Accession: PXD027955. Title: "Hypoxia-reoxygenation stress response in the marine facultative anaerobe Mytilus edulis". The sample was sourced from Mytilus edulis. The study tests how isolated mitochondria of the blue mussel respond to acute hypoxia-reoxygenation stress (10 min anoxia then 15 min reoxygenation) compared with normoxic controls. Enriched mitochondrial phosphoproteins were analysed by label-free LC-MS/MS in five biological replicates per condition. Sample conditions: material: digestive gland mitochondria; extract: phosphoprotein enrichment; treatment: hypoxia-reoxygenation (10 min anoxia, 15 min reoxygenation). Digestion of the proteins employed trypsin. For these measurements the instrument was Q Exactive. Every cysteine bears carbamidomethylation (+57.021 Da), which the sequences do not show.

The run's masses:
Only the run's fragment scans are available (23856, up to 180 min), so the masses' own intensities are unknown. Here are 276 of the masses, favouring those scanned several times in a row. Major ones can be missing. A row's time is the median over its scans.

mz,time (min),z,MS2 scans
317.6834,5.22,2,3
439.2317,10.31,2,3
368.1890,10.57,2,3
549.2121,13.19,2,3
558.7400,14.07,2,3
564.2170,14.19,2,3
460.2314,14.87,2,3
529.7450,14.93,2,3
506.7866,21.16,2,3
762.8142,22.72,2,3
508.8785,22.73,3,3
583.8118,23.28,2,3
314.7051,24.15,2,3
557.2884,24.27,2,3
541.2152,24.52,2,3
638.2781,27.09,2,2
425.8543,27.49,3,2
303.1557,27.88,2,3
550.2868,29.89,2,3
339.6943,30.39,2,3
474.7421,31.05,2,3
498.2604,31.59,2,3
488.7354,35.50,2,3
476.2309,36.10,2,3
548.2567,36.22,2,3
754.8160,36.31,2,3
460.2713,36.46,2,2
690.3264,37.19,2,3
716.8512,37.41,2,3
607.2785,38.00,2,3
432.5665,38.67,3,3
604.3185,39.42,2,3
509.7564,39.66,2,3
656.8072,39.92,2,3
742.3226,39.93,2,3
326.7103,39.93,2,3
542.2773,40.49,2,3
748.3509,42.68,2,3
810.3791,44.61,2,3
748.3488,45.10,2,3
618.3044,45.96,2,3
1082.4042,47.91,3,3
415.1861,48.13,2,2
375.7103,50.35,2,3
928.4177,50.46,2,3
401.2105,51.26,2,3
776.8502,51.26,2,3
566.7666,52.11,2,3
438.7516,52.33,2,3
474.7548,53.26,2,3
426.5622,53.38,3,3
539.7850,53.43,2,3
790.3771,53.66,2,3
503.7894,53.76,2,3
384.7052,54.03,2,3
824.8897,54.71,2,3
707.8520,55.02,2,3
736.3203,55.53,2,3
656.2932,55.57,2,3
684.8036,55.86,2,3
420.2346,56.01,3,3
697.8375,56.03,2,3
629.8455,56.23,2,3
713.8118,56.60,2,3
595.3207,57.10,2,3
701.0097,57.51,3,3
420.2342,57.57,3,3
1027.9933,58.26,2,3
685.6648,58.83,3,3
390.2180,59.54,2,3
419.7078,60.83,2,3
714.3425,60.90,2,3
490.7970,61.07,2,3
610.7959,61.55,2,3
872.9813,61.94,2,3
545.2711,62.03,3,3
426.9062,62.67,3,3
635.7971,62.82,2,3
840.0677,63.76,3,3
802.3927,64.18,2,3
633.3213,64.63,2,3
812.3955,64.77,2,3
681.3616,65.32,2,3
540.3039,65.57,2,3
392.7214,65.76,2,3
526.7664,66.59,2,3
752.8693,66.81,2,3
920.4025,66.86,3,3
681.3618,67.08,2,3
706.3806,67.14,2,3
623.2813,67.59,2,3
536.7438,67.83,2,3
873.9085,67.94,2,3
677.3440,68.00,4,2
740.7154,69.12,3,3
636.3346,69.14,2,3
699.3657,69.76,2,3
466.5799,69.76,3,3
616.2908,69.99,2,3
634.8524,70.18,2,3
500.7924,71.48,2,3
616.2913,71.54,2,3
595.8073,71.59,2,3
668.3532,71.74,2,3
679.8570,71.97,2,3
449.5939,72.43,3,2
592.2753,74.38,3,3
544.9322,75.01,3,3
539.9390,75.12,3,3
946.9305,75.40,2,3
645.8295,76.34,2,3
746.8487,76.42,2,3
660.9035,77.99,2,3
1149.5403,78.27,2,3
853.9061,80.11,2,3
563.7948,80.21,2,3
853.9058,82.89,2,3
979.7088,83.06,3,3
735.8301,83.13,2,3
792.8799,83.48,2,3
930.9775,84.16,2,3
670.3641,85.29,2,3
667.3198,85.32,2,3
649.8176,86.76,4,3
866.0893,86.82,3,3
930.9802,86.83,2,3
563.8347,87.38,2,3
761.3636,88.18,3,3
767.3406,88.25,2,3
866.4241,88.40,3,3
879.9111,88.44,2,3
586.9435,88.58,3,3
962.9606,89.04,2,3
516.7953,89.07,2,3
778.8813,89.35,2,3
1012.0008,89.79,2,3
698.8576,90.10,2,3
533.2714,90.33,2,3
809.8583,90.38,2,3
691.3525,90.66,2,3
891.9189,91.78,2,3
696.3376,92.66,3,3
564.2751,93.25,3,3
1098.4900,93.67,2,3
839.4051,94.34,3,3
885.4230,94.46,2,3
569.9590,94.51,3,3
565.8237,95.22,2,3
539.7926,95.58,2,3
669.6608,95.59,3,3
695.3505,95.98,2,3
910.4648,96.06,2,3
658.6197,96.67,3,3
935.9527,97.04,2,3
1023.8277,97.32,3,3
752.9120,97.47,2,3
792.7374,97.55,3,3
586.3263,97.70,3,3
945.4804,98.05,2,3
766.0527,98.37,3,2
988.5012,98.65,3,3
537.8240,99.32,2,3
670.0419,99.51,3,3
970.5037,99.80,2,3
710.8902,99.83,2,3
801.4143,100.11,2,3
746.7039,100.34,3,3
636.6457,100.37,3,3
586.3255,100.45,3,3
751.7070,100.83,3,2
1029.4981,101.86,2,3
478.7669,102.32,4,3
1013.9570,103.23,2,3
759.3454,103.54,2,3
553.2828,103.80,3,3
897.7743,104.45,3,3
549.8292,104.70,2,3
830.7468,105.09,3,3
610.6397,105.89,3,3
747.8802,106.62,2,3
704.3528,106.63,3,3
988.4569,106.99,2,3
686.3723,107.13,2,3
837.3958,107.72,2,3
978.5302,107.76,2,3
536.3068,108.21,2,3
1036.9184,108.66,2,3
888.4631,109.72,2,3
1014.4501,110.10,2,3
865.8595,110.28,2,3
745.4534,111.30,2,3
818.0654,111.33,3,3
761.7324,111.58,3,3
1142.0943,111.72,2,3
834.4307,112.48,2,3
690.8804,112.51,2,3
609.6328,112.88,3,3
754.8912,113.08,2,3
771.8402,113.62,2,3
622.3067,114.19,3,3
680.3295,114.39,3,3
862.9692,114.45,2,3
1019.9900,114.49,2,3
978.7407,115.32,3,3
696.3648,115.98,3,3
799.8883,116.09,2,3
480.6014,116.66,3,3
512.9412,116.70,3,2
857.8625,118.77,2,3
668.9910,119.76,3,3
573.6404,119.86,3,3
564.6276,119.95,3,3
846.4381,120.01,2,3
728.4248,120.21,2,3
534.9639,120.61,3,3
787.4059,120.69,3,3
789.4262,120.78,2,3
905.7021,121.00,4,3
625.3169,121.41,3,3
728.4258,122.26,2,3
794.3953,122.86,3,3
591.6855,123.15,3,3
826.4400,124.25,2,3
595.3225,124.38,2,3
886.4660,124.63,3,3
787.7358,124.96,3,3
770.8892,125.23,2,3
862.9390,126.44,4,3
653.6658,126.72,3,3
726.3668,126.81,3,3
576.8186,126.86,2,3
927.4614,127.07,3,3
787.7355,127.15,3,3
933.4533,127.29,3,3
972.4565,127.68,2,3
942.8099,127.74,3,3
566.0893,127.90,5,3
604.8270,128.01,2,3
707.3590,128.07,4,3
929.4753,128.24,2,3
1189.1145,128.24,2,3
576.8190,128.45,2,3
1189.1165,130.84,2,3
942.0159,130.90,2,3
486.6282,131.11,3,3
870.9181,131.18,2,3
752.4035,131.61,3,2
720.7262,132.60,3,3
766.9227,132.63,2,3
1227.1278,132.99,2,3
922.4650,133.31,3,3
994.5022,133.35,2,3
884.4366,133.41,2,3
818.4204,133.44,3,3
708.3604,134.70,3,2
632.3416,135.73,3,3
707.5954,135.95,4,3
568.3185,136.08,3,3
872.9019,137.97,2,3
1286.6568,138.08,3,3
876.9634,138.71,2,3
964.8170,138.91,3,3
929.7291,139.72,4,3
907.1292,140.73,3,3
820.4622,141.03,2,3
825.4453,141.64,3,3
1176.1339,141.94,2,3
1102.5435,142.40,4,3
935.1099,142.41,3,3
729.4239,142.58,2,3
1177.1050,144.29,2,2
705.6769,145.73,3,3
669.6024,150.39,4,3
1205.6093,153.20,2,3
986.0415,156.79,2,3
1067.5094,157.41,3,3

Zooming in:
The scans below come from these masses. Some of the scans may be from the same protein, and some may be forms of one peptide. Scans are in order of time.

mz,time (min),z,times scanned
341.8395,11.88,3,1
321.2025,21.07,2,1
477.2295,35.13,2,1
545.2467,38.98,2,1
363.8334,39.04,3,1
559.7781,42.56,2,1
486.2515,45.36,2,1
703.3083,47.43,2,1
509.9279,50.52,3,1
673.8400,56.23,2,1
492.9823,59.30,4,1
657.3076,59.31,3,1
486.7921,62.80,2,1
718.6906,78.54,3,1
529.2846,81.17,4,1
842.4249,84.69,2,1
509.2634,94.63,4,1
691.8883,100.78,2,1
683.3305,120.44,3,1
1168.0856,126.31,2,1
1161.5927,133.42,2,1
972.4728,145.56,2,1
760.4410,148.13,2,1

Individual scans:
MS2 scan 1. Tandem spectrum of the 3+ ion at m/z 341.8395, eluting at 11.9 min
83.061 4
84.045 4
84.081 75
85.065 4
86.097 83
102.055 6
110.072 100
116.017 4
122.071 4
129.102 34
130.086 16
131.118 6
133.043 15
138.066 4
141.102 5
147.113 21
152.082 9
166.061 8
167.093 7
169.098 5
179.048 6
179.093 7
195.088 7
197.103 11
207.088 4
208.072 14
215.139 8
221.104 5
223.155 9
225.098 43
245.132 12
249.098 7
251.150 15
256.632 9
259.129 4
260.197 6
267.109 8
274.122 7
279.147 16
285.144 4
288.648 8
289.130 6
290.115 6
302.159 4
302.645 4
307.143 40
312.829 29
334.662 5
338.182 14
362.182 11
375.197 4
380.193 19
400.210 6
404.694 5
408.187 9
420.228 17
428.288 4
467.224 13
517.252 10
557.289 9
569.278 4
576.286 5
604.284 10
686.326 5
Fragment assignments: 147.113 -> y1 +K, 307.143 -> y2 +C, 420.228 -> y3 +I, 557.289 -> y4 +H, 279.147 -> y4++, 686.326 -> y5 +E, 400.210 -> y6++ +L, 312.829 -> y7+++ +H, 225.098 -> b2 +SH, 338.182 -> b3 +L, 467.224 -> b4 +E, 604.284 -> b5 +H, 302.645 -> b5++, 129.102 -> y1-H2O, 130.086 -> y1-NH3, 290.115 -> y2-NH3, 334.662 -> y5-H2O++, 207.088 -> b2-H2O, 197.103 -> a2, 576.286 -> a5, 223.155 -> internal HL-CO, 249.098 -> internal EH-H2O, 251.150 -> internal HL, 267.109 -> internal EH, 274.122 -> internal IC, 362.182 -> internal HLE-H2O, 380.193 -> internal HLE, 517.252 -> internal HLEH, 84.045 -> Imm-E-H2O, 84.081 -> Imm-K-NH3, 86.097 -> Imm-L/I, 102.055 -> Imm-E, 110.072 -> Imm-H, 133.043 -> Imm-C(cam)
Rank 1: SHLEHICK (99%)
From: Pyruvate kinase (MEDL_53070, A0A8S3U4G4)

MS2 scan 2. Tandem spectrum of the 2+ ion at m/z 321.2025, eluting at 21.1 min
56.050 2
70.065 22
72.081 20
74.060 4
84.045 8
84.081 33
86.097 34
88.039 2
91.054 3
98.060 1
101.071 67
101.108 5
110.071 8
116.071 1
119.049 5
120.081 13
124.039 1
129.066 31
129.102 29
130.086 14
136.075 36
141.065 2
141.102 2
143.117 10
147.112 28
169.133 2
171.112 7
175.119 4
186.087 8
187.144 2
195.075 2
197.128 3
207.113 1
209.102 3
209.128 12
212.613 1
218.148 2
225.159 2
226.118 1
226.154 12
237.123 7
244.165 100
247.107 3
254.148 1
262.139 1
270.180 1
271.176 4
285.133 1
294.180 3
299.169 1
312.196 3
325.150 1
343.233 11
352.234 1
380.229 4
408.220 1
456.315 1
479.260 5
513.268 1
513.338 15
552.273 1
Fragment assignments: 147.112 -> y1 +K, 244.165 -> y2 +P, 343.233 -> y3 +V, 456.315 -> y4 +L, 513.338 -> y5 +G, 129.066 -> b2 +GA, 186.087 -> b3 +G, 299.169 -> b4 +L, 129.102 -> y1-H2O, 130.086 -> y1-NH3, 226.154 -> y2-H2O, 380.229 -> b5-H2O, 101.071 -> a2, 271.176 -> a4, 312.196 -> p-H2O++, 143.117 -> internal GL-CO, 169.133 -> internal VP-CO, 171.112 -> internal GL, 197.128 -> internal VP, 270.180 -> internal GLV, 70.065 -> Imm-P, 72.081 -> Imm-V, 84.081 -> Imm-K-NH3, 86.097 -> Imm-L/I, 101.108 -> Imm-K
Rank 1: GAGLVPK (98%)
From: Coronin (MEDL_4686, A0A8S3Q202)

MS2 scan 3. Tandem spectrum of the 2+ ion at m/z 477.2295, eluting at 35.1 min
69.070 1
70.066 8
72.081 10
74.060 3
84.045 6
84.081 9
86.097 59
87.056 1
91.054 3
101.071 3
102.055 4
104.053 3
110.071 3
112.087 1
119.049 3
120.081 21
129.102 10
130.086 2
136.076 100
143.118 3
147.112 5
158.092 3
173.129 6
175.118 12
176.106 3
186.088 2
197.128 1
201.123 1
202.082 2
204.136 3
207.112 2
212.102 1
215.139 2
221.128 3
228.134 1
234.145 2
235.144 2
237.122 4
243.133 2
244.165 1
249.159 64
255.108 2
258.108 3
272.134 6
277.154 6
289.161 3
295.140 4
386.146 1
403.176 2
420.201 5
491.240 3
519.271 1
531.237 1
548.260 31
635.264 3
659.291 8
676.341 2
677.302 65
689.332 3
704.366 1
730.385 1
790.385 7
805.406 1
Fragment assignments: 175.118 -> y1 +R, 289.161 -> y2 +N, 420.201 -> y3 +M, 491.240 -> y4 +A, 548.260 -> y5 +G, 677.302 -> y6 +E, 790.385 -> y7 +I, 277.154 -> b2 +YI, 158.092 -> y1-NH3, 272.134 -> y2-NH3, 403.176 -> y3-NH3, 531.237 -> y5-NH3, 659.291 -> y6-H2O, 249.159 -> a2, 215.139 -> internal IE-CO, 243.133 -> internal IE, 258.108 -> internal EGA, 84.045 -> Imm-E-H2O, 86.097 -> Imm-L/I, 87.056 -> Imm-N, 102.055 -> Imm-E, 104.053 -> Imm-M, 112.087 -> Imm-R-NH3, 136.076 -> Imm-Y
Rank 1: YIEGAMNR (99%)
From: Ig-like domain-containing protein (MEDL_45308, A0A8S3TS56)

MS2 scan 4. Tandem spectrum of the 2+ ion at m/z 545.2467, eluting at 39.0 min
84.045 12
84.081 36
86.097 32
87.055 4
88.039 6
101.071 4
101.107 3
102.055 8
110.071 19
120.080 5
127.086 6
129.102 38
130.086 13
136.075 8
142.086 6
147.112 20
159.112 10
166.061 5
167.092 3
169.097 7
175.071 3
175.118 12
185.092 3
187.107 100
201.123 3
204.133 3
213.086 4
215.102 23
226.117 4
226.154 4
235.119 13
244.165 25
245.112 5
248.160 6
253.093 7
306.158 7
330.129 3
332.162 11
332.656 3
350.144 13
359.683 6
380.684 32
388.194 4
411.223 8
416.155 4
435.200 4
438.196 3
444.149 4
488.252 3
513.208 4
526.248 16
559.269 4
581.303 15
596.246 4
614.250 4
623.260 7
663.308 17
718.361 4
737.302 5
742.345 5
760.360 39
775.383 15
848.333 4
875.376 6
Fragment assignments: 147.112 -> y1 +K, 248.160 -> y2 +T, 411.223 -> y3 +Y, 526.248 -> y4 +D, 663.308 -> y5 +H, 760.360 -> y6 +P, 380.684 -> y6++, 438.196 -> y7++ +D, 215.102 -> b2 +DV, 330.129 -> b3 +D, 129.102 -> y1-H2O, 130.086 -> y1-NH3, 742.345 -> y6-H2O, 88.039 -> a1, 187.107 -> a2, 185.092 -> internal DP-CO, 213.086 -> internal DP, 235.119 -> internal PH, 253.093 -> internal HD, 350.144 -> internal DPH, 416.155 -> internal HDY, 513.208 -> internal PHDY, 84.081 -> Imm-K-NH3, 101.107 -> Imm-K, 110.071 -> Imm-H, 136.075 -> Imm-Y
Rank 1: DVDPHDYTK (99%)
From: Small ribosomal subunit protein eS19 (MEDL_41839, A0A8S3T4R2)

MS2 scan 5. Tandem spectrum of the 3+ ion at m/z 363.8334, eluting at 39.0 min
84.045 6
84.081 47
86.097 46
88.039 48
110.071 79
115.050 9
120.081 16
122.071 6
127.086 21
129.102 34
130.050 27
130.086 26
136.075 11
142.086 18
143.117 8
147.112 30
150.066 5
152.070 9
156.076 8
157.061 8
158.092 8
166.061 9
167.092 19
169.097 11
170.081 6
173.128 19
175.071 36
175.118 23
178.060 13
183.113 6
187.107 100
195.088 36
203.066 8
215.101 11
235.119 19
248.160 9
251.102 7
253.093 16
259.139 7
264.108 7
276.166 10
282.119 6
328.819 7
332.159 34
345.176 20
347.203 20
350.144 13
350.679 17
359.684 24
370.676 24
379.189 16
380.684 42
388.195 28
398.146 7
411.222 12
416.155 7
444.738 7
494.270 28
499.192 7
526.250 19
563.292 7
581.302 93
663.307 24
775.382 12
Same neutral mass as scan 4, in a different charge state and at about the same time. Recurring here: scan 4's b2, y1, y2, y3, y4, y5 and y6++.
Fragment assignments: 147.112 -> y1 +K, 248.160 -> y2 +T, 411.222 -> y3 +Y, 526.250 -> y4 +D, 663.307 -> y5 +H, 332.159 -> y5++, 380.684 -> y6++ +P, 215.101 -> b2 +DV, 129.102 -> y1-H2O, 130.086 -> y1-NH3, 88.039 -> a1, 187.107 -> a2, 350.144 -> internal DPH, 416.155 -> internal HDY, 84.081 -> Imm-K-NH3, 110.071 -> Imm-H, 136.075 -> Imm-Y
Rank 1: DVDPHDYTK (99%)
From: Small ribosomal subunit protein eS19 (MEDL_41839, A0A8S3T4R2)
Likely co-fragmented peptide: DSLGHSFATR (3+), giving 175.118 -> y1, 203.066 -> b2, 276.166 -> y2, 347.203 -> y3, 494.270 -> y4, 581.302 -> y5, 775.382 -> y7

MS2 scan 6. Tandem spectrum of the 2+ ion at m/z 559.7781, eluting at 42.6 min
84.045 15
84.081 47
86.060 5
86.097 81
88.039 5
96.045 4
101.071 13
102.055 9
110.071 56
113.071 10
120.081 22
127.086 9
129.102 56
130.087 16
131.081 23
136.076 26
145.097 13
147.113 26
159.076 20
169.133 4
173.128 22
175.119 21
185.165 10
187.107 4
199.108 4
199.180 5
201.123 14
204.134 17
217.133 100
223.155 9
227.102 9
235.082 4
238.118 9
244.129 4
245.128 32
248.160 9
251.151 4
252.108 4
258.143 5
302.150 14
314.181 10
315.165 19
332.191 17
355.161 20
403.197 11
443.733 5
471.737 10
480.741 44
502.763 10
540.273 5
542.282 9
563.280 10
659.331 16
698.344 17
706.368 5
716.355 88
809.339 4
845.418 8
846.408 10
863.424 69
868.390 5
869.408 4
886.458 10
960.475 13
Fragment assignments: 147.113 -> y1 +K, 204.134 -> y2 +G, 332.191 -> y3 +Q, 659.331 -> y6 +TPE, 716.355 -> y7 +G, 863.424 -> y8 +F, 960.475 -> y9 +P, 480.741 -> y9++, 159.076 -> b2 +GT, 403.197 -> b4 +PF, 129.102 -> y1-H2O, 130.087 -> y1-NH3, 187.107 -> y2-NH3, 314.181 -> y3-H2O, 315.165 -> y3-NH3, 540.273 -> y5-H2O, 698.344 -> y7-H2O, 845.418 -> y8-H2O, 471.737 -> y9-H2O++, 238.118 -> b3-H2O, 131.081 -> a2, 302.150 -> internal PFG, 355.161 -> internal PEQ, 84.045 -> Imm-E-H2O, 84.081 -> Imm-K-NH3, 101.071 -> Imm-Q, 102.055 -> Imm-E, 120.081 -> Imm-F
Rank 1: GTPFGTPEQGK (99%)
From: ORM1-like protein 3,ORM1-like protein 2,ORM1-like protein,ORM1-like protein 1 (MEDL_8380, A0A8S3QCA2)

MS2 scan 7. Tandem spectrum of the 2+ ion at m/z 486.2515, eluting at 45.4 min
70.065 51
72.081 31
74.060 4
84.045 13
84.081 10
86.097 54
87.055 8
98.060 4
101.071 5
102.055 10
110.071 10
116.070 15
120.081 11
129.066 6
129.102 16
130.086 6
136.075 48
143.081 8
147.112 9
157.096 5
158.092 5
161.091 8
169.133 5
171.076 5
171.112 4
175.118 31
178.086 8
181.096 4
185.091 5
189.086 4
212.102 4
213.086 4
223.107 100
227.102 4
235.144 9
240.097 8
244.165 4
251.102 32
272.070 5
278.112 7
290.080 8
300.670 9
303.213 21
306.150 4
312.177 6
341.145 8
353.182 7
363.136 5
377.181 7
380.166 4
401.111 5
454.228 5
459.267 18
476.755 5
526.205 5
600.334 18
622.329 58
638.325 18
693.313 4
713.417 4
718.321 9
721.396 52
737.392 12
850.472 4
Fragment assignments: 175.118 -> y1 +R, 459.267 -> y4 +NVA, 622.329 -> y5 +Y, 721.396 -> y6 +V, 251.102 -> b2 +SY, 158.092 -> y1-NH3, 223.107 -> a2, 171.112 -> internal VA, 278.112 -> internal YN, 377.181 -> internal VYN, 72.081 -> Imm-V, 87.055 -> Imm-N, 136.075 -> Imm-Y
Rank 1: SYVYNVAR (99%)
From: Isovaleryl-CoA dehydrogenase, mitochondrial (MEDL_28929, A0A8S3S9V9)

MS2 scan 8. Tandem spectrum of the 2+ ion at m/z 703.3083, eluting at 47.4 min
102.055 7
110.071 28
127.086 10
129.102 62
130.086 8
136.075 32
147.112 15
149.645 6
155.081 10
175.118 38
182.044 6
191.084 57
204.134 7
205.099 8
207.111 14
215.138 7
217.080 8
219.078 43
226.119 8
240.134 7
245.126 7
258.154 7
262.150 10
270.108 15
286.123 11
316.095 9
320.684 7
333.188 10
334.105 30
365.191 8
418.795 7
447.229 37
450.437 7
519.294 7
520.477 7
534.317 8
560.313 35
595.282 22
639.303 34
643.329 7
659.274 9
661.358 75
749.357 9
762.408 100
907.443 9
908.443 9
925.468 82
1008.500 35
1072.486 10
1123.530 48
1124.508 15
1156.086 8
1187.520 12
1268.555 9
Fragment assignments: 175.118 -> y1 +R, 262.150 -> y2 +S, 333.188 -> y3 +A, 447.229 -> y4 +N, 560.313 -> y5 +L, 661.358 -> y6 +T, 762.408 -> y7 +T, 925.468 -> y8 +Y, 1187.520 -> y10 +DM(+15.99), 219.078 -> b2 +M(+15.99)A, 334.105 -> b3 +D, 245.126 -> y2-NH3, 908.443 -> y8-NH3, 1008.500 -> y9-CH4SO, 1123.530 -> y10-CH4SO, 155.081 -> b2-CH4SO, 270.108 -> b3-CH4SO, 316.095 -> b3-H2O, 191.084 -> a2, 215.138 -> internal TL, 136.075 -> Imm-Y
Rank 1: M(+15.99)ADM(+15.99)YTTLNASR (99%)
From: Isovaleryl-CoA dehydrogenase, mitochondrial (MEDL_28929, A0A8S3S9V9)

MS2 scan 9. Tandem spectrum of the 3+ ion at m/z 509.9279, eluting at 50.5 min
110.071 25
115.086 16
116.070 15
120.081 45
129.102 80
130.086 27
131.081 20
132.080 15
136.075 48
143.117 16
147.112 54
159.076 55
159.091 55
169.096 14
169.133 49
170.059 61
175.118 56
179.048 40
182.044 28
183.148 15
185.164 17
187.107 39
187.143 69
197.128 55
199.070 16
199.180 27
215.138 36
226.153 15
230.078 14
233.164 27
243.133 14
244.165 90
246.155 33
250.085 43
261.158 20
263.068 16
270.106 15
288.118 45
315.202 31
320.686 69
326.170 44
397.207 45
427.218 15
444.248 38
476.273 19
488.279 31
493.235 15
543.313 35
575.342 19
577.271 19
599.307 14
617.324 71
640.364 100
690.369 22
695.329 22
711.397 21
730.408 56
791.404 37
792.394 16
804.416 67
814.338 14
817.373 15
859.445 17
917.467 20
Fragment assignments: 147.112 -> y1 +K, 244.165 -> y2 +P, 315.202 -> y3 +A, 444.248 -> y4 +E, 543.313 -> y5 +V, 640.364 -> y6 +P, 320.686 -> y6++, 711.397 -> y7 +A, 263.068 -> b2 +DM(+15.99), 817.373 -> b7, 493.235 -> b9++ +AP, 129.102 -> y1-H2O, 130.086 -> y1-NH3, 226.153 -> y2-H2O, 427.218 -> y4-NH3, 199.070 -> b2-CH4SO, 270.106 -> internal SEA-H2O, 288.118 -> internal SEA, 326.170 -> internal PVE, 397.207 -> internal EAPV
Rank 1: DM(+15.99)KPLSEAPVEAPK (99%)
From: Coronin (MEDL_4686, A0A8S3Q202)

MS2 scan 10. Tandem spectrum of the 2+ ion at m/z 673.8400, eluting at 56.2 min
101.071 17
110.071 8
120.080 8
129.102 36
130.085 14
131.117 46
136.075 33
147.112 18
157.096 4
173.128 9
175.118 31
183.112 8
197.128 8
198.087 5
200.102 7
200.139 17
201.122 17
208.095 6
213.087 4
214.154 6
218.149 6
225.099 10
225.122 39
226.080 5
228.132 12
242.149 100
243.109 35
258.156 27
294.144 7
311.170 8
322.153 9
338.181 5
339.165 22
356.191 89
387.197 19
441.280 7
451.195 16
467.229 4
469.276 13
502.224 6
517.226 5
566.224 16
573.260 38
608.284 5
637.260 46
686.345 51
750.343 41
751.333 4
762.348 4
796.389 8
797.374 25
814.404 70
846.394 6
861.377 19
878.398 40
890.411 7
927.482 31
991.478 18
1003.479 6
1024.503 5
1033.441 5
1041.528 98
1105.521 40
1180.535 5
Fragment assignments: 175.118 -> y1 +R, 322.153 -> y2 +M(+15.99), 451.195 -> y3 +E, 566.224 -> y4 +D, 637.260 -> y5 +A, 750.343 -> y6 +I, 878.398 -> y7 +Q, 991.478 -> y8 +I, 1105.521 -> y9 +N, 242.149 -> b2 +IQ, 356.191 -> b3 +N, 469.276 -> b4 +I, 258.156 -> y2-CH4SO, 387.197 -> y3-CH4SO, 502.224 -> y4-CH4SO, 573.260 -> y5-CH4SO, 686.345 -> y6-CH4SO, 814.404 -> y7-CH4SO, 861.377 -> y7-NH3, 927.482 -> y8-CH4SO, 1041.528 -> y9-CH4SO, 608.284 -> y10-H2O++, 225.122 -> b2-NH3, 338.181 -> b3-H2O, 339.165 -> b3-NH3, 214.154 -> a2, 441.280 -> a4, 200.139 -> internal NI-CO, 228.132 -> internal NI, 243.109 -> internal QN, 101.071 -> Imm-Q
Rank 1: IQNIQIADEM(+15.99)R (99%)
From: Ig-like domain-containing protein (MEDL_45308, A0A8S3TS56)

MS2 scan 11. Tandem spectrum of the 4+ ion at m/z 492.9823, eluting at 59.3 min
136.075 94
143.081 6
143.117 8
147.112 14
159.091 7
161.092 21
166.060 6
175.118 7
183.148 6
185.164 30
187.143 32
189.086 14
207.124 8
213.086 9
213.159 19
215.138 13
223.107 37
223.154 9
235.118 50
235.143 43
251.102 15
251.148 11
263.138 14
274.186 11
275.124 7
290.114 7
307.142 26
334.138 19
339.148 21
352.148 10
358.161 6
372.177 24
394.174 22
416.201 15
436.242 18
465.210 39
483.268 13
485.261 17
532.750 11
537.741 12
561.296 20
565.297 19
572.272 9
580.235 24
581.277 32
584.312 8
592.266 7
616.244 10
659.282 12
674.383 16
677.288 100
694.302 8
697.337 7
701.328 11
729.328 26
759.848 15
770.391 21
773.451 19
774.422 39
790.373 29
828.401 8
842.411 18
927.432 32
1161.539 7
Fragment assignments: 147.112 -> y1 +K, 307.142 -> y2 +C, 394.174 -> y3 +S, 465.210 -> y4 +A, 580.235 -> y5 +D, 677.288 -> y6 +P, 339.148 -> y6++, 790.373 -> y7 +I, 927.432 -> y8 +H, 532.750 -> y9++ +H, 1161.539 -> y10 +P, 581.277 -> y10++, 759.848 -> y13++ +IED, 189.086 -> b2 +TS, 352.148 -> b3 +Y, 290.114 -> y2-NH3, 659.282 -> y6-H2O, 572.272 -> y10-H2O++, 694.302 -> y12-H2O++, 334.138 -> b3-H2O, 161.092 -> a2, 185.164 -> internal VI-CO, 207.124 -> internal PH-CO, 213.086 -> internal DP, 213.159 -> internal VI, 223.107 -> internal SY-CO, 223.154 -> internal HI-CO, 235.118 -> internal PH, 235.143 -> internal YV-CO, 251.102 -> internal SY, 251.148 -> internal HI, 263.138 -> internal YV, 275.124 -> internal HH, 358.161 -> internal IED, 372.177 -> internal PHH, 485.261 -> internal PHHI, 697.337 -> internal PHHIPD, 136.075 -> Imm-Y
Rank 1: TSYVIEDPHHIPDASCK (99%)
From: Immunoglobulin subtype domain-containing protein (MEDL_15729, A0A8S3QXD6)

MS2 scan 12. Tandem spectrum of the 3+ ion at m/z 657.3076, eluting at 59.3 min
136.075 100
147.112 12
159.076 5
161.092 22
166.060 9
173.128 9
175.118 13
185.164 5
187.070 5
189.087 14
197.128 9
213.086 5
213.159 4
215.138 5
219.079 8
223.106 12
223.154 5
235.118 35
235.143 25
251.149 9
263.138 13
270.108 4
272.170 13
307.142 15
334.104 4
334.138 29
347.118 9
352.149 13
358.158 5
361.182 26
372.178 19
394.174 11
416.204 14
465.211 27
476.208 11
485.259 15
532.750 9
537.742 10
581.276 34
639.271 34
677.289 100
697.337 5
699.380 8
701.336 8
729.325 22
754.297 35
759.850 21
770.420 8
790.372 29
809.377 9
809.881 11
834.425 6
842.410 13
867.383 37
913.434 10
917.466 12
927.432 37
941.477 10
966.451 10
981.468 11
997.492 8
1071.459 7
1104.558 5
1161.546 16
Fragment assignments: 147.112 -> y1 +K, 307.142 -> y2 +C, 394.174 -> y3 +S, 465.211 -> y4 +A, 677.289 -> y6 +PD, 790.372 -> y7 +I, 927.432 -> y8 +H, 532.750 -> y9++ +H, 1161.546 -> y10 +P, 581.276 -> y10++, 759.850 -> y13++ +IED, 809.377 -> y14++ +V, 189.087 -> b2 +TS, 352.149 -> b3 +Y, 334.138 -> b3-H2O, 161.092 -> a2, 159.076 -> internal AS, 185.164 -> internal VI-CO, 187.070 -> internal DA, 213.086 -> internal DP, 213.159 -> internal VI, 223.154 -> internal HI-CO, 235.118 -> internal PH, 235.143 -> internal YV-CO, 251.149 -> internal HI, 263.138 -> internal YV, 358.158 -> internal IED, 372.178 -> internal PHH, 485.259 -> internal PHHI, 697.337 -> internal PHHIPD, 136.075 -> Imm-Y, 809.881 -> y14++ 13C
Rank 1: TSYVIEDPHHIPDASCK selected as M+1 (99%)
From: Immunoglobulin subtype domain-containing protein (MEDL_15729, A0A8S3QXD6)

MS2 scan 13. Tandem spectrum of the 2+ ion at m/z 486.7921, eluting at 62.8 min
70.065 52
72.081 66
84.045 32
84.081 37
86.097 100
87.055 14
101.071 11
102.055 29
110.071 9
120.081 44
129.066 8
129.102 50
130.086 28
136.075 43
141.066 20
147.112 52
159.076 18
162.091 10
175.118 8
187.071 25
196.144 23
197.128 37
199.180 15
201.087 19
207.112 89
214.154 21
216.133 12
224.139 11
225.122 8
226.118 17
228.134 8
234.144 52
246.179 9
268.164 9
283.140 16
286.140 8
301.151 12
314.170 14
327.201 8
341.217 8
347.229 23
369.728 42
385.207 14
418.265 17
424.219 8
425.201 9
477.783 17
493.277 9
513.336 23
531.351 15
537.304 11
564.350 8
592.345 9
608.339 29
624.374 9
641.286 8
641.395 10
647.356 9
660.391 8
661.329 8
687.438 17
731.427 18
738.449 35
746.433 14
Fragment assignments: 147.112 -> y1 +K, 234.144 -> y2 +S, 347.229 -> y3 +L, 687.438 -> y6 +VQI, 187.071 -> b2 +GE, 286.140 -> b3 +V, 385.207 -> b4 +V, 129.102 -> y1-H2O, 130.086 -> y1-NH3, 216.133 -> y2-H2O, 608.339 -> b6-H2O, 159.076 -> a2, 477.783 -> p-H2O++, 327.201 -> internal VVQ, 341.217 -> internal VQI, 72.081 -> Imm-V, 84.045 -> Imm-E-H2O, 84.081 -> Imm-K-NH3, 86.097 -> Imm-L/I, 101.071 -> Imm-Q, 102.055 -> Imm-E
Rank 1: GEVVQILSK (90%)
From: SH3 domain-containing protein (MEDL_41849, A0A8S3TC20)
Likely co-fragmented peptide: QLAELAISK (2+), giving 418.265 -> y4, 531.351 -> y5, 660.391 -> y6, 731.427 -> y7

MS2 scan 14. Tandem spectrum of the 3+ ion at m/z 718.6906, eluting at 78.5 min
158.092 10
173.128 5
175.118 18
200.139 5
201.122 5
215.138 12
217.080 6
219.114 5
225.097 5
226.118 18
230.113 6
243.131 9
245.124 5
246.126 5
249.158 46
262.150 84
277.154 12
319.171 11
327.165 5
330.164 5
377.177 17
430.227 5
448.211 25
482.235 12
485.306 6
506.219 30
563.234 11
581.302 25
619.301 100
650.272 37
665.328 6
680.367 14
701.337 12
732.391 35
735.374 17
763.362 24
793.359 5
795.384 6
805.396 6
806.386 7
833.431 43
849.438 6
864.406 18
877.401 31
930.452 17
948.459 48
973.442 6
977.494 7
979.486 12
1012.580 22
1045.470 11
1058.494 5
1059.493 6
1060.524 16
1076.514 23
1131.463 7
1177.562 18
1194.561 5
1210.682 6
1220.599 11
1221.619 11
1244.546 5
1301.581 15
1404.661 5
Fragment assignments: 175.118 -> y1 +R, 262.150 -> y2 +S, 377.177 -> y3 +D, 506.219 -> y4 +E, 619.301 -> y5 +I, 732.391 -> y6 +I, 833.431 -> y7 +T, 948.459 -> y8 +D, 1076.514 -> y9 +Q, 1177.562 -> y10 +T, 277.154 -> b2 +LY, 864.406 -> b7, 977.494 -> b8 +L, 158.092 -> y1-NH3, 245.124 -> y2-NH3, 930.452 -> y8-H2O, 1059.493 -> y9-NH3, 701.337 -> y12-H2O++, 1060.524 -> b9-H2O, 1404.661 -> b12-H2O, 249.158 -> a2, 215.138 -> internal LT, 217.080 -> internal DT, 230.113 -> internal TQ, 243.131 -> internal EL, 330.164 -> internal DTI
Rank 1: LYTNKDELTQDTIIEDSR (99%)
From: Heat shock 70 kDa protein 12A (MEDL_8424, A0A8S3QB39)

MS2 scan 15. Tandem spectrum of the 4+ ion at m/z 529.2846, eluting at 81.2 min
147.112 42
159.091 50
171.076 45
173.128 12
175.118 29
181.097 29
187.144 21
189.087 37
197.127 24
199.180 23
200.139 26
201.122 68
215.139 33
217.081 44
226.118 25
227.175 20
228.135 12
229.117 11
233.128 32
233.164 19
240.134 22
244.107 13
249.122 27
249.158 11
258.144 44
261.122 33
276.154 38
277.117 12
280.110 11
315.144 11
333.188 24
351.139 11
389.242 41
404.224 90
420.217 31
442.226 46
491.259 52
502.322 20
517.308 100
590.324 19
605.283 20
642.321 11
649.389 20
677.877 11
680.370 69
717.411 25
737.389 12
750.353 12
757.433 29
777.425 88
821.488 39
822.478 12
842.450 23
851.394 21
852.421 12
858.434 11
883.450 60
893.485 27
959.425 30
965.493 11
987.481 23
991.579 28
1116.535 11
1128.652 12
Fragment assignments: 147.112 -> y1 +K, 276.154 -> y2 +E, 389.242 -> y3 +I, 502.322 -> y4 +L, 649.389 -> y5 +F, 821.488 -> y7 +TA, 991.579 -> y9 +GI, 1128.652 -> y10 +H, 842.450 -> y15++, 217.081 -> b2 +TD, 258.144 -> y2-H2O, 189.087 -> a2
Rank 1: TDITSDKPQHGITAFLIEK (99%)
From: Isovaleryl-CoA dehydrogenase, mitochondrial (MEDL_28929, A0A8S3S9V9)

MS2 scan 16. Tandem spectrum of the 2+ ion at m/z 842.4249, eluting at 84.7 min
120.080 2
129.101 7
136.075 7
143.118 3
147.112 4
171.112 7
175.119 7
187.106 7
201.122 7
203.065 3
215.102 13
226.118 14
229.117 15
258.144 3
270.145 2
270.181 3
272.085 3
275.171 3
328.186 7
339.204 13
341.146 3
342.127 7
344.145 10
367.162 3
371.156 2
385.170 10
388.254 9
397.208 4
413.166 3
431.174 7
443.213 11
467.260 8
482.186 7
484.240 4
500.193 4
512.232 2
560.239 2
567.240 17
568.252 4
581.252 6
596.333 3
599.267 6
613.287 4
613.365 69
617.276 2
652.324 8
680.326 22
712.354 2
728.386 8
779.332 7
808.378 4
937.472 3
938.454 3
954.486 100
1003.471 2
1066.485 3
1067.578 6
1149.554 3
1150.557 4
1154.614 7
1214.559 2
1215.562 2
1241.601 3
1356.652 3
Fragment assignments: 147.112 -> y1 +K, 275.171 -> y2 +Q, 388.254 -> y3 +I, 613.365 -> y5 +PQ, 728.386 -> y6 +D, 954.486 -> y8 +PE, 1067.578 -> y9 +I, 1356.652 -> y12 +DSS, 215.102 -> b2 +VD, 328.186 -> b3 +L, 443.213 -> b4 +D, 617.276 -> b6 +SS, 129.101 -> y1-H2O, 258.144 -> y2-NH3, 596.333 -> y5-NH3, 512.232 -> b5-H2O, 599.267 -> b6-H2O, 712.354 -> b7-H2O, 187.106 -> a2, 201.122 -> internal SI, 203.065 -> internal DS, 226.118 -> internal PQ, 229.117 -> internal DL, 339.204 -> internal PQI, 341.146 -> internal DPQ, 342.127 -> internal PED, 344.145 -> internal DLD, 431.174 -> internal DLDS, 467.260 -> internal PQIQ, 567.240 -> internal PEDPQ, 680.326 -> internal PEDPQI
Rank 1: VDLDSSIPEDPQIQK (99%)
From: E3.1.3.5 (MEDL_5291, A0A8S3Q0V9)

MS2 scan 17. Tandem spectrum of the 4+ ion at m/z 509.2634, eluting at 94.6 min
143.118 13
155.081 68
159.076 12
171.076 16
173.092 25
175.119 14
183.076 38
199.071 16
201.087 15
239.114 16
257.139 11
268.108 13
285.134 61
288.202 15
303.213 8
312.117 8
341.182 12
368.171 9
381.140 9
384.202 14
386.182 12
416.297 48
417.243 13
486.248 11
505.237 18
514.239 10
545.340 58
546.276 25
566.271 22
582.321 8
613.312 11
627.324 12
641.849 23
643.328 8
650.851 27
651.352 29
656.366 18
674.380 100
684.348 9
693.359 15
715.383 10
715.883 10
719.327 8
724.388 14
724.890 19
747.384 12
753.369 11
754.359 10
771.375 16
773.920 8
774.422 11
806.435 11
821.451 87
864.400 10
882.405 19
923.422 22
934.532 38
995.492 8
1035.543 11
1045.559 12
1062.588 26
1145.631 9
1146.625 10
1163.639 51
Fragment assignments: 303.213 -> y2 +RK, 416.297 -> y3 +L, 545.340 -> y4 +E, 674.380 -> y5 +E, 821.451 -> y6 +F, 934.532 -> y7 +L, 1062.588 -> y8 +Q, 1163.639 -> y9 +T, 582.321 -> y9++, 650.851 -> y10++ +H, 724.388 -> y11++ +F, 773.920 -> y12++ +V, 201.087 -> b2 +EA, 656.366 -> y5-H2O, 1045.559 -> y8-NH3, 1145.631 -> y9-H2O, 641.849 -> y10-H2O++, 715.383 -> y11-H2O++, 183.076 -> b2-H2O, 312.117 -> b3-H2O, 173.092 -> a2, 159.076 -> internal SA, 239.114 -> internal HT, 257.139 -> internal FH-CO, 285.134 -> internal FH, 368.171 -> internal FHT-H2O, 384.202 -> internal VFH, 386.182 -> internal FHT, 514.239 -> internal FHTQ, 651.352 -> y10++ 13C, 715.883 -> y11-H2O++ 13C, 724.890 -> y11++ 13C, 774.422 -> y12++ 13C, 1146.625 -> y9-H2O 13C
Rank 1: EAESAVFHTQLFEELRK (99%)
From: Pyruvate kinase (MEDL_53070, A0A8S3U4G4)

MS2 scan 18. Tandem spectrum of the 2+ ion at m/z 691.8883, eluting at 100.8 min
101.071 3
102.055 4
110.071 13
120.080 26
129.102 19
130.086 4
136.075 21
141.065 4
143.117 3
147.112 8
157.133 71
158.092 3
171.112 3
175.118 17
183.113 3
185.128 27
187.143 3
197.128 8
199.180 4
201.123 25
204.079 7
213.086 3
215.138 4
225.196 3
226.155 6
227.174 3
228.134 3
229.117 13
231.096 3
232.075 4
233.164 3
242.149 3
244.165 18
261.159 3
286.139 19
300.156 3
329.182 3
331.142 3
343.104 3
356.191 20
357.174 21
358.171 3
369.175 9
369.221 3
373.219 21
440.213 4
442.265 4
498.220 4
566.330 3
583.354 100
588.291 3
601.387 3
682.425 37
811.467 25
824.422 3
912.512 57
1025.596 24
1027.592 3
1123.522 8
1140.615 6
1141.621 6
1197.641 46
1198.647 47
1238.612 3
Fragment assignments: 175.118 -> y1 +R, 373.219 -> y3 +PT, 583.354 -> y5 +PL, 682.425 -> y6 +V, 811.467 -> y7 +E, 912.512 -> y8 +T, 1025.596 -> y9 +L, 1140.615 -> y10 +D, 1197.641 -> y11 +G, 185.128 -> b2 +AI, 242.149 -> b3 +G, 357.174 -> b4 +D, 158.092 -> y1-NH3, 356.191 -> y3-NH3, 566.330 -> y5-NH3, 157.133 -> a2, 329.182 -> a4, 143.117 -> internal IG-CO, 171.112 -> internal IG, 187.143 -> internal LT-CO, 197.128 -> internal VP, 201.123 -> internal DL-CO, 213.086 -> internal TE-H2O, 215.138 -> internal LT, 229.117 -> internal DL, 231.096 -> internal TE, 286.139 -> internal IGD, 102.055 -> Imm-E, 1141.621 -> y10 13C, 1198.647 -> y11 13C
Rank 1: AIGDLTEVPLPTR selected as M+1 (99%)
From: Anion exchange protein (MEDL_18514, A0A8S3R5U8)

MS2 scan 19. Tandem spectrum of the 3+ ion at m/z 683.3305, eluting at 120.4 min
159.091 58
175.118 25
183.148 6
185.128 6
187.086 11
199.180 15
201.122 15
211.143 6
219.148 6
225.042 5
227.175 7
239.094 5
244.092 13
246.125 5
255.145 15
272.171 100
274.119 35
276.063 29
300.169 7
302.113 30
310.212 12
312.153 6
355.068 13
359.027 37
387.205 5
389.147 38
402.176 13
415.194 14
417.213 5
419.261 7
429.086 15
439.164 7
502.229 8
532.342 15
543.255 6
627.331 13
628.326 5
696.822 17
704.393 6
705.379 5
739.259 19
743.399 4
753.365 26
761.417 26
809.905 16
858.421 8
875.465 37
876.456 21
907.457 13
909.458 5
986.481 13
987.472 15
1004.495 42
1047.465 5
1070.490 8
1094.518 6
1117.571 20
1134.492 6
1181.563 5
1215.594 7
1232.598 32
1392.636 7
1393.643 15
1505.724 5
Fragment assignments: 419.261 -> y4, 532.342 -> y5 +L, 704.393 -> y7 +GD, 761.417 -> y8 +G, 875.465 -> y9 +N, 1004.495 -> y10 +E, 1117.571 -> y11 +I, 1232.598 -> y12 +D, 1392.636 -> y13 +C, 696.822 -> y13++, 1505.724 -> y14 +L, 753.365 -> y14++, 809.905 -> y15++ +L, 244.092 -> b3 +GAD, 543.255 -> b5 +WL, 743.399 -> y8-H2O, 858.421 -> y9-NH3, 986.481 -> y10-H2O, 987.472 -> y10-NH3, 1215.594 -> y12-NH3, 387.205 -> internal LLC, 389.147 -> internal LCD, 415.194 -> internal DWL, 502.229 -> internal LLCD, 159.091 -> Imm-W
Rank 1: GADWLLCDIENGGDLGSKK (99%)
From: Pyruvate kinase (MEDL_53070, A0A8S3U4G4)

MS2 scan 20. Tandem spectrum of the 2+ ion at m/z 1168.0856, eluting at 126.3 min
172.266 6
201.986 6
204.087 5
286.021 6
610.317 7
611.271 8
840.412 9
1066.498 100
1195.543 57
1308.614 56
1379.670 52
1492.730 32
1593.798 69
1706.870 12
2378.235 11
Fragment assignments: 840.412 -> y7, 1066.498 -> y9 +PE, 1195.543 -> y10 +E, 1308.614 -> y11 +L, 1379.670 -> y12 +A, 1492.730 -> y13 +L, 1593.798 -> y14 +T, 1706.870 -> y15 +L, 611.271 -> b7-H2O
Rank 1: AGISGDQLTLALEPEAASLYCR (90%)
From: a variant or close relative of Heat shock 70 kDa protein 12A (MEDL_8424, A0A8S3QB39)

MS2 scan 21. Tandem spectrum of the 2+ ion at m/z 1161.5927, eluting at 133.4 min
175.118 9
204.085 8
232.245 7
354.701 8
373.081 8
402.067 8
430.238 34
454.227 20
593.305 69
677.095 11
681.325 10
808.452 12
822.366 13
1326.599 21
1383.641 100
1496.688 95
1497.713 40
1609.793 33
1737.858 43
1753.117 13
Fragment assignments: 175.118 -> y1 +R, 430.238 -> y4 +PTG, 593.305 -> y5 +Y, 822.366 -> y7 +ND, 1326.599 -> y12, 1383.641 -> y13 +G, 1496.688 -> y14 +L, 1609.793 -> y15 +I, 1737.858 -> y16 +Q, 454.227 -> b5-H2O, 808.452 -> b8-H2O
Rank 1: TALDAIQILGGNGYINDYPTGR (90%)
From: Isovaleryl-CoA dehydrogenase, mitochondrial (MEDL_28929, A0A8S3S9V9)

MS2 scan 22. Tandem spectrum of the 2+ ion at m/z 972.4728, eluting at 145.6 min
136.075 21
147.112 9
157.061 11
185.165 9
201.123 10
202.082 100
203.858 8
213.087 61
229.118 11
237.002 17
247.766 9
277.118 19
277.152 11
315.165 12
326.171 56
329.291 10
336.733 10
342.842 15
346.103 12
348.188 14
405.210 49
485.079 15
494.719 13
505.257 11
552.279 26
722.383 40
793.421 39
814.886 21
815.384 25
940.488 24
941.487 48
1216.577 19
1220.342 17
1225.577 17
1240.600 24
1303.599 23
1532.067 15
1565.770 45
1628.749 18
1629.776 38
Fragment assignments: 147.112 -> y1 +K, 348.188 -> y4 +GGS, 405.210 -> y5 +G, 552.279 -> y6 +F, 722.383 -> y8 +GL, 793.421 -> y9 +A, 940.488 -> y10 +F, 1216.577 -> y12 +EM(+15.99), 1303.599 -> y13 +S, 814.886 -> y16++ +PDL, 202.082 -> b2 +SN, 315.165 -> b3 +L, 201.123 -> internal LS, 213.087 -> internal PD, 229.118 -> internal DL, 326.171 -> internal LPD, 815.384 -> y16++ 13C, 941.487 -> y10 13C
Rank 1: SNLPDLSEM(+15.99)FAGLFGGGSK selected as M+1 (90%)
From: EMC7 (MEDL_524, A0A8S3PMP3)

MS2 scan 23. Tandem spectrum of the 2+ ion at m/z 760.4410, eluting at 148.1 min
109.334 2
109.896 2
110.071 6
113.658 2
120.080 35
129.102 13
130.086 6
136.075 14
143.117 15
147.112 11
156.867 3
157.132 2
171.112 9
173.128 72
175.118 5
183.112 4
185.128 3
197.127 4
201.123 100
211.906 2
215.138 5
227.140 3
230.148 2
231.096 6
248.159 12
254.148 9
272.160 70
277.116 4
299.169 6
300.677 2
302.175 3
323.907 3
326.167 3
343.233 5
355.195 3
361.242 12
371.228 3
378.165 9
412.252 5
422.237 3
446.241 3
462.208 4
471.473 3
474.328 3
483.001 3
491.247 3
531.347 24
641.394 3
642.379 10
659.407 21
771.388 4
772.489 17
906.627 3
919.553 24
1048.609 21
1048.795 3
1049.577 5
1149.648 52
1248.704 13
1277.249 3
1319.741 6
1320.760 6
Fragment assignments: 147.112 -> y1 +K, 248.159 -> y2 +T, 361.242 -> y3 +L, 474.328 -> y4 +L, 531.347 -> y5 +G, 659.407 -> y6 +Q, 772.489 -> y7 +I, 919.553 -> y8 +F, 1048.609 -> y9 +E, 1149.648 -> y10 +T, 1248.704 -> y11 +V, 1319.741 -> y12 +A, 201.123 -> b2 +SL, 272.160 -> b3 +A, 371.228 -> b4 +V, 129.102 -> y1-H2O, 130.086 -> y1-NH3, 230.148 -> y2-H2O, 343.233 -> y3-H2O, 641.394 -> y6-H2O, 642.379 -> y6-NH3, 183.112 -> b2-H2O, 254.148 -> b3-H2O, 173.128 -> a2, 143.117 -> internal AV-CO, 157.132 -> internal LA-CO, 171.112 -> internal AV, 185.128 -> internal LA, 197.127 -> internal LT-H2O, 215.138 -> internal LT, 231.096 -> internal TE, 277.116 -> internal EF, 299.169 -> internal IQG, 378.165 -> internal TEF, 412.252 -> internal IQGL, 446.241 -> internal FIQG, 491.247 -> internal TEFI, 120.080 -> Imm-F
Rank 1: SLAVTEFIQGLLTK (99%)
From: Anion exchange protein (MEDL_18514, A0A8S3R5U8)

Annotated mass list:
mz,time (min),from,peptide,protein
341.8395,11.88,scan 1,SHLEHICK,Pyruvate kinase (A0A8S3U4G4)
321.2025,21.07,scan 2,GAGLVPK,Coronin (A0A8S3Q202)
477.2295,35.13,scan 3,YIEGAMNR,Ig-like domain-containing protein (A0A8S3TS56)
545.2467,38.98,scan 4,DVDPHDYTK,Small ribosomal subunit protein eS19 (A0A8S3T4R2)
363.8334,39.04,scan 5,DVDPHDYTK,Small ribosomal subunit protein eS19 (A0A8S3T4R2)
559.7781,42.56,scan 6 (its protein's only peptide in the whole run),GTPFGTPEQGK,"ORM1-like protein 3,ORM1-like protein 2,ORM1-like protein,ORM1-like protein 1 (A0A8S3QCA2) (rests on one peptide)"
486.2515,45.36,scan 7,SYVYNVAR,"Isovaleryl-CoA dehydrogenase, mitochondrial (A0A8S3S9V9)"
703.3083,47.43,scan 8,M(+15.99)ADM(+15.99)YTTLNASR,"Isovaleryl-CoA dehydrogenase, mitochondrial (A0A8S3S9V9)"
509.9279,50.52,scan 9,DM(+15.99)KPLSEAPVEAPK,Coronin (A0A8S3Q202)
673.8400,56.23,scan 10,IQNIQIADEM(+15.99)R,Ig-like domain-containing protein (A0A8S3TS56)
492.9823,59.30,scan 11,TSYVIEDPHHIPDASCK,Immunoglobulin subtype domain-containing protein (A0A8S3QXD6)
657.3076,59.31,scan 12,TSYVIEDPHHIPDASCK selected as M+1,Immunoglobulin subtype domain-containing protein (A0A8S3QXD6)
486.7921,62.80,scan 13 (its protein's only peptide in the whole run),GEVVQILSK,SH3 domain-containing protein (A0A8S3TC20) (rests on one peptide)
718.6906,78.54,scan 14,LYTNKDELTQDTIIEDSR,Heat shock 70 kDa protein 12A (A0A8S3QB39)
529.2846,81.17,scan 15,TDITSDKPQHGITAFLIEK,"Isovaleryl-CoA dehydrogenase, mitochondrial (A0A8S3S9V9)"
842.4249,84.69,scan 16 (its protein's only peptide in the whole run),VDLDSSIPEDPQIQK,E3.1.3.5 (A0A8S3Q0V9) (rests on one peptide)
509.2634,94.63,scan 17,EAESAVFHTQLFEELRK,Pyruvate kinase (A0A8S3U4G4)
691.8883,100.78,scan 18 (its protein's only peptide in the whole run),AIGDLTEVPLPTR selected as M+1,Anion exchange protein (A0A8S3R5U8) (rests on one peptide)
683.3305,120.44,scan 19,GADWLLCDIENGGDLGSKK,Pyruvate kinase (A0A8S3U4G4)
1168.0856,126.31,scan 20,AGISGDQLTLALEPEAASLYCR,a variant or close relative of Heat shock 70 kDa protein 12A (A0A8S3QB39)
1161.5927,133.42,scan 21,TALDAIQILGGNGYINDYPTGR,"Isovaleryl-CoA dehydrogenase, mitochondrial (A0A8S3S9V9)"
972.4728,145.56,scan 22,SNLPDLSEM(+15.99)FAGLFGGGSK selected as M+1,EMC7 (A0A8S3PMP3)
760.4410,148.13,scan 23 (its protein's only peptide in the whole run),SLAVTEFIQGLLTK,Anion exchange protein (A0A8S3R5U8) (rests on one peptide)

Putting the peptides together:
- Scans 1, 17 and 19: 3 peptides of Pyruvate kinase (MEDL_53070, A0A8S3U4G4). These scans cover residues 151-158, 311-329 and 455-471 of its 651 residues.
- Scans 2 and 9: 2 peptides of Coronin (MEDL_4686, A0A8S3Q202). These scans cover residues 290-296 and 795-808 of its 861 residues.
- Scans 3 and 10: 2 peptides of Ig-like domain-containing protein (MEDL_45308, A0A8S3TS56). These scans cover residues 103-113 and 280-287 of its 365 residues.
- Scans 7, 8, 15 and 21: 4 peptides of Isovaleryl-CoA dehydrogenase, mitochondrial (MEDL_28929, A0A8S3S9V9). These scans cover residues 433-451, 553-572 and 598-619 of its 650 residues.
- Scans 14 and 20: 2 peptides of Heat shock 70 kDa protein 12A (MEDL_8424, A0A8S3QB39) or of its close relatives.
- Scans 18 and 23: 2 peptides of Anion exchange protein (MEDL_18514, A0A8S3R5U8). These scans cover residues 164-177 and 390-402 of its 1064 residues.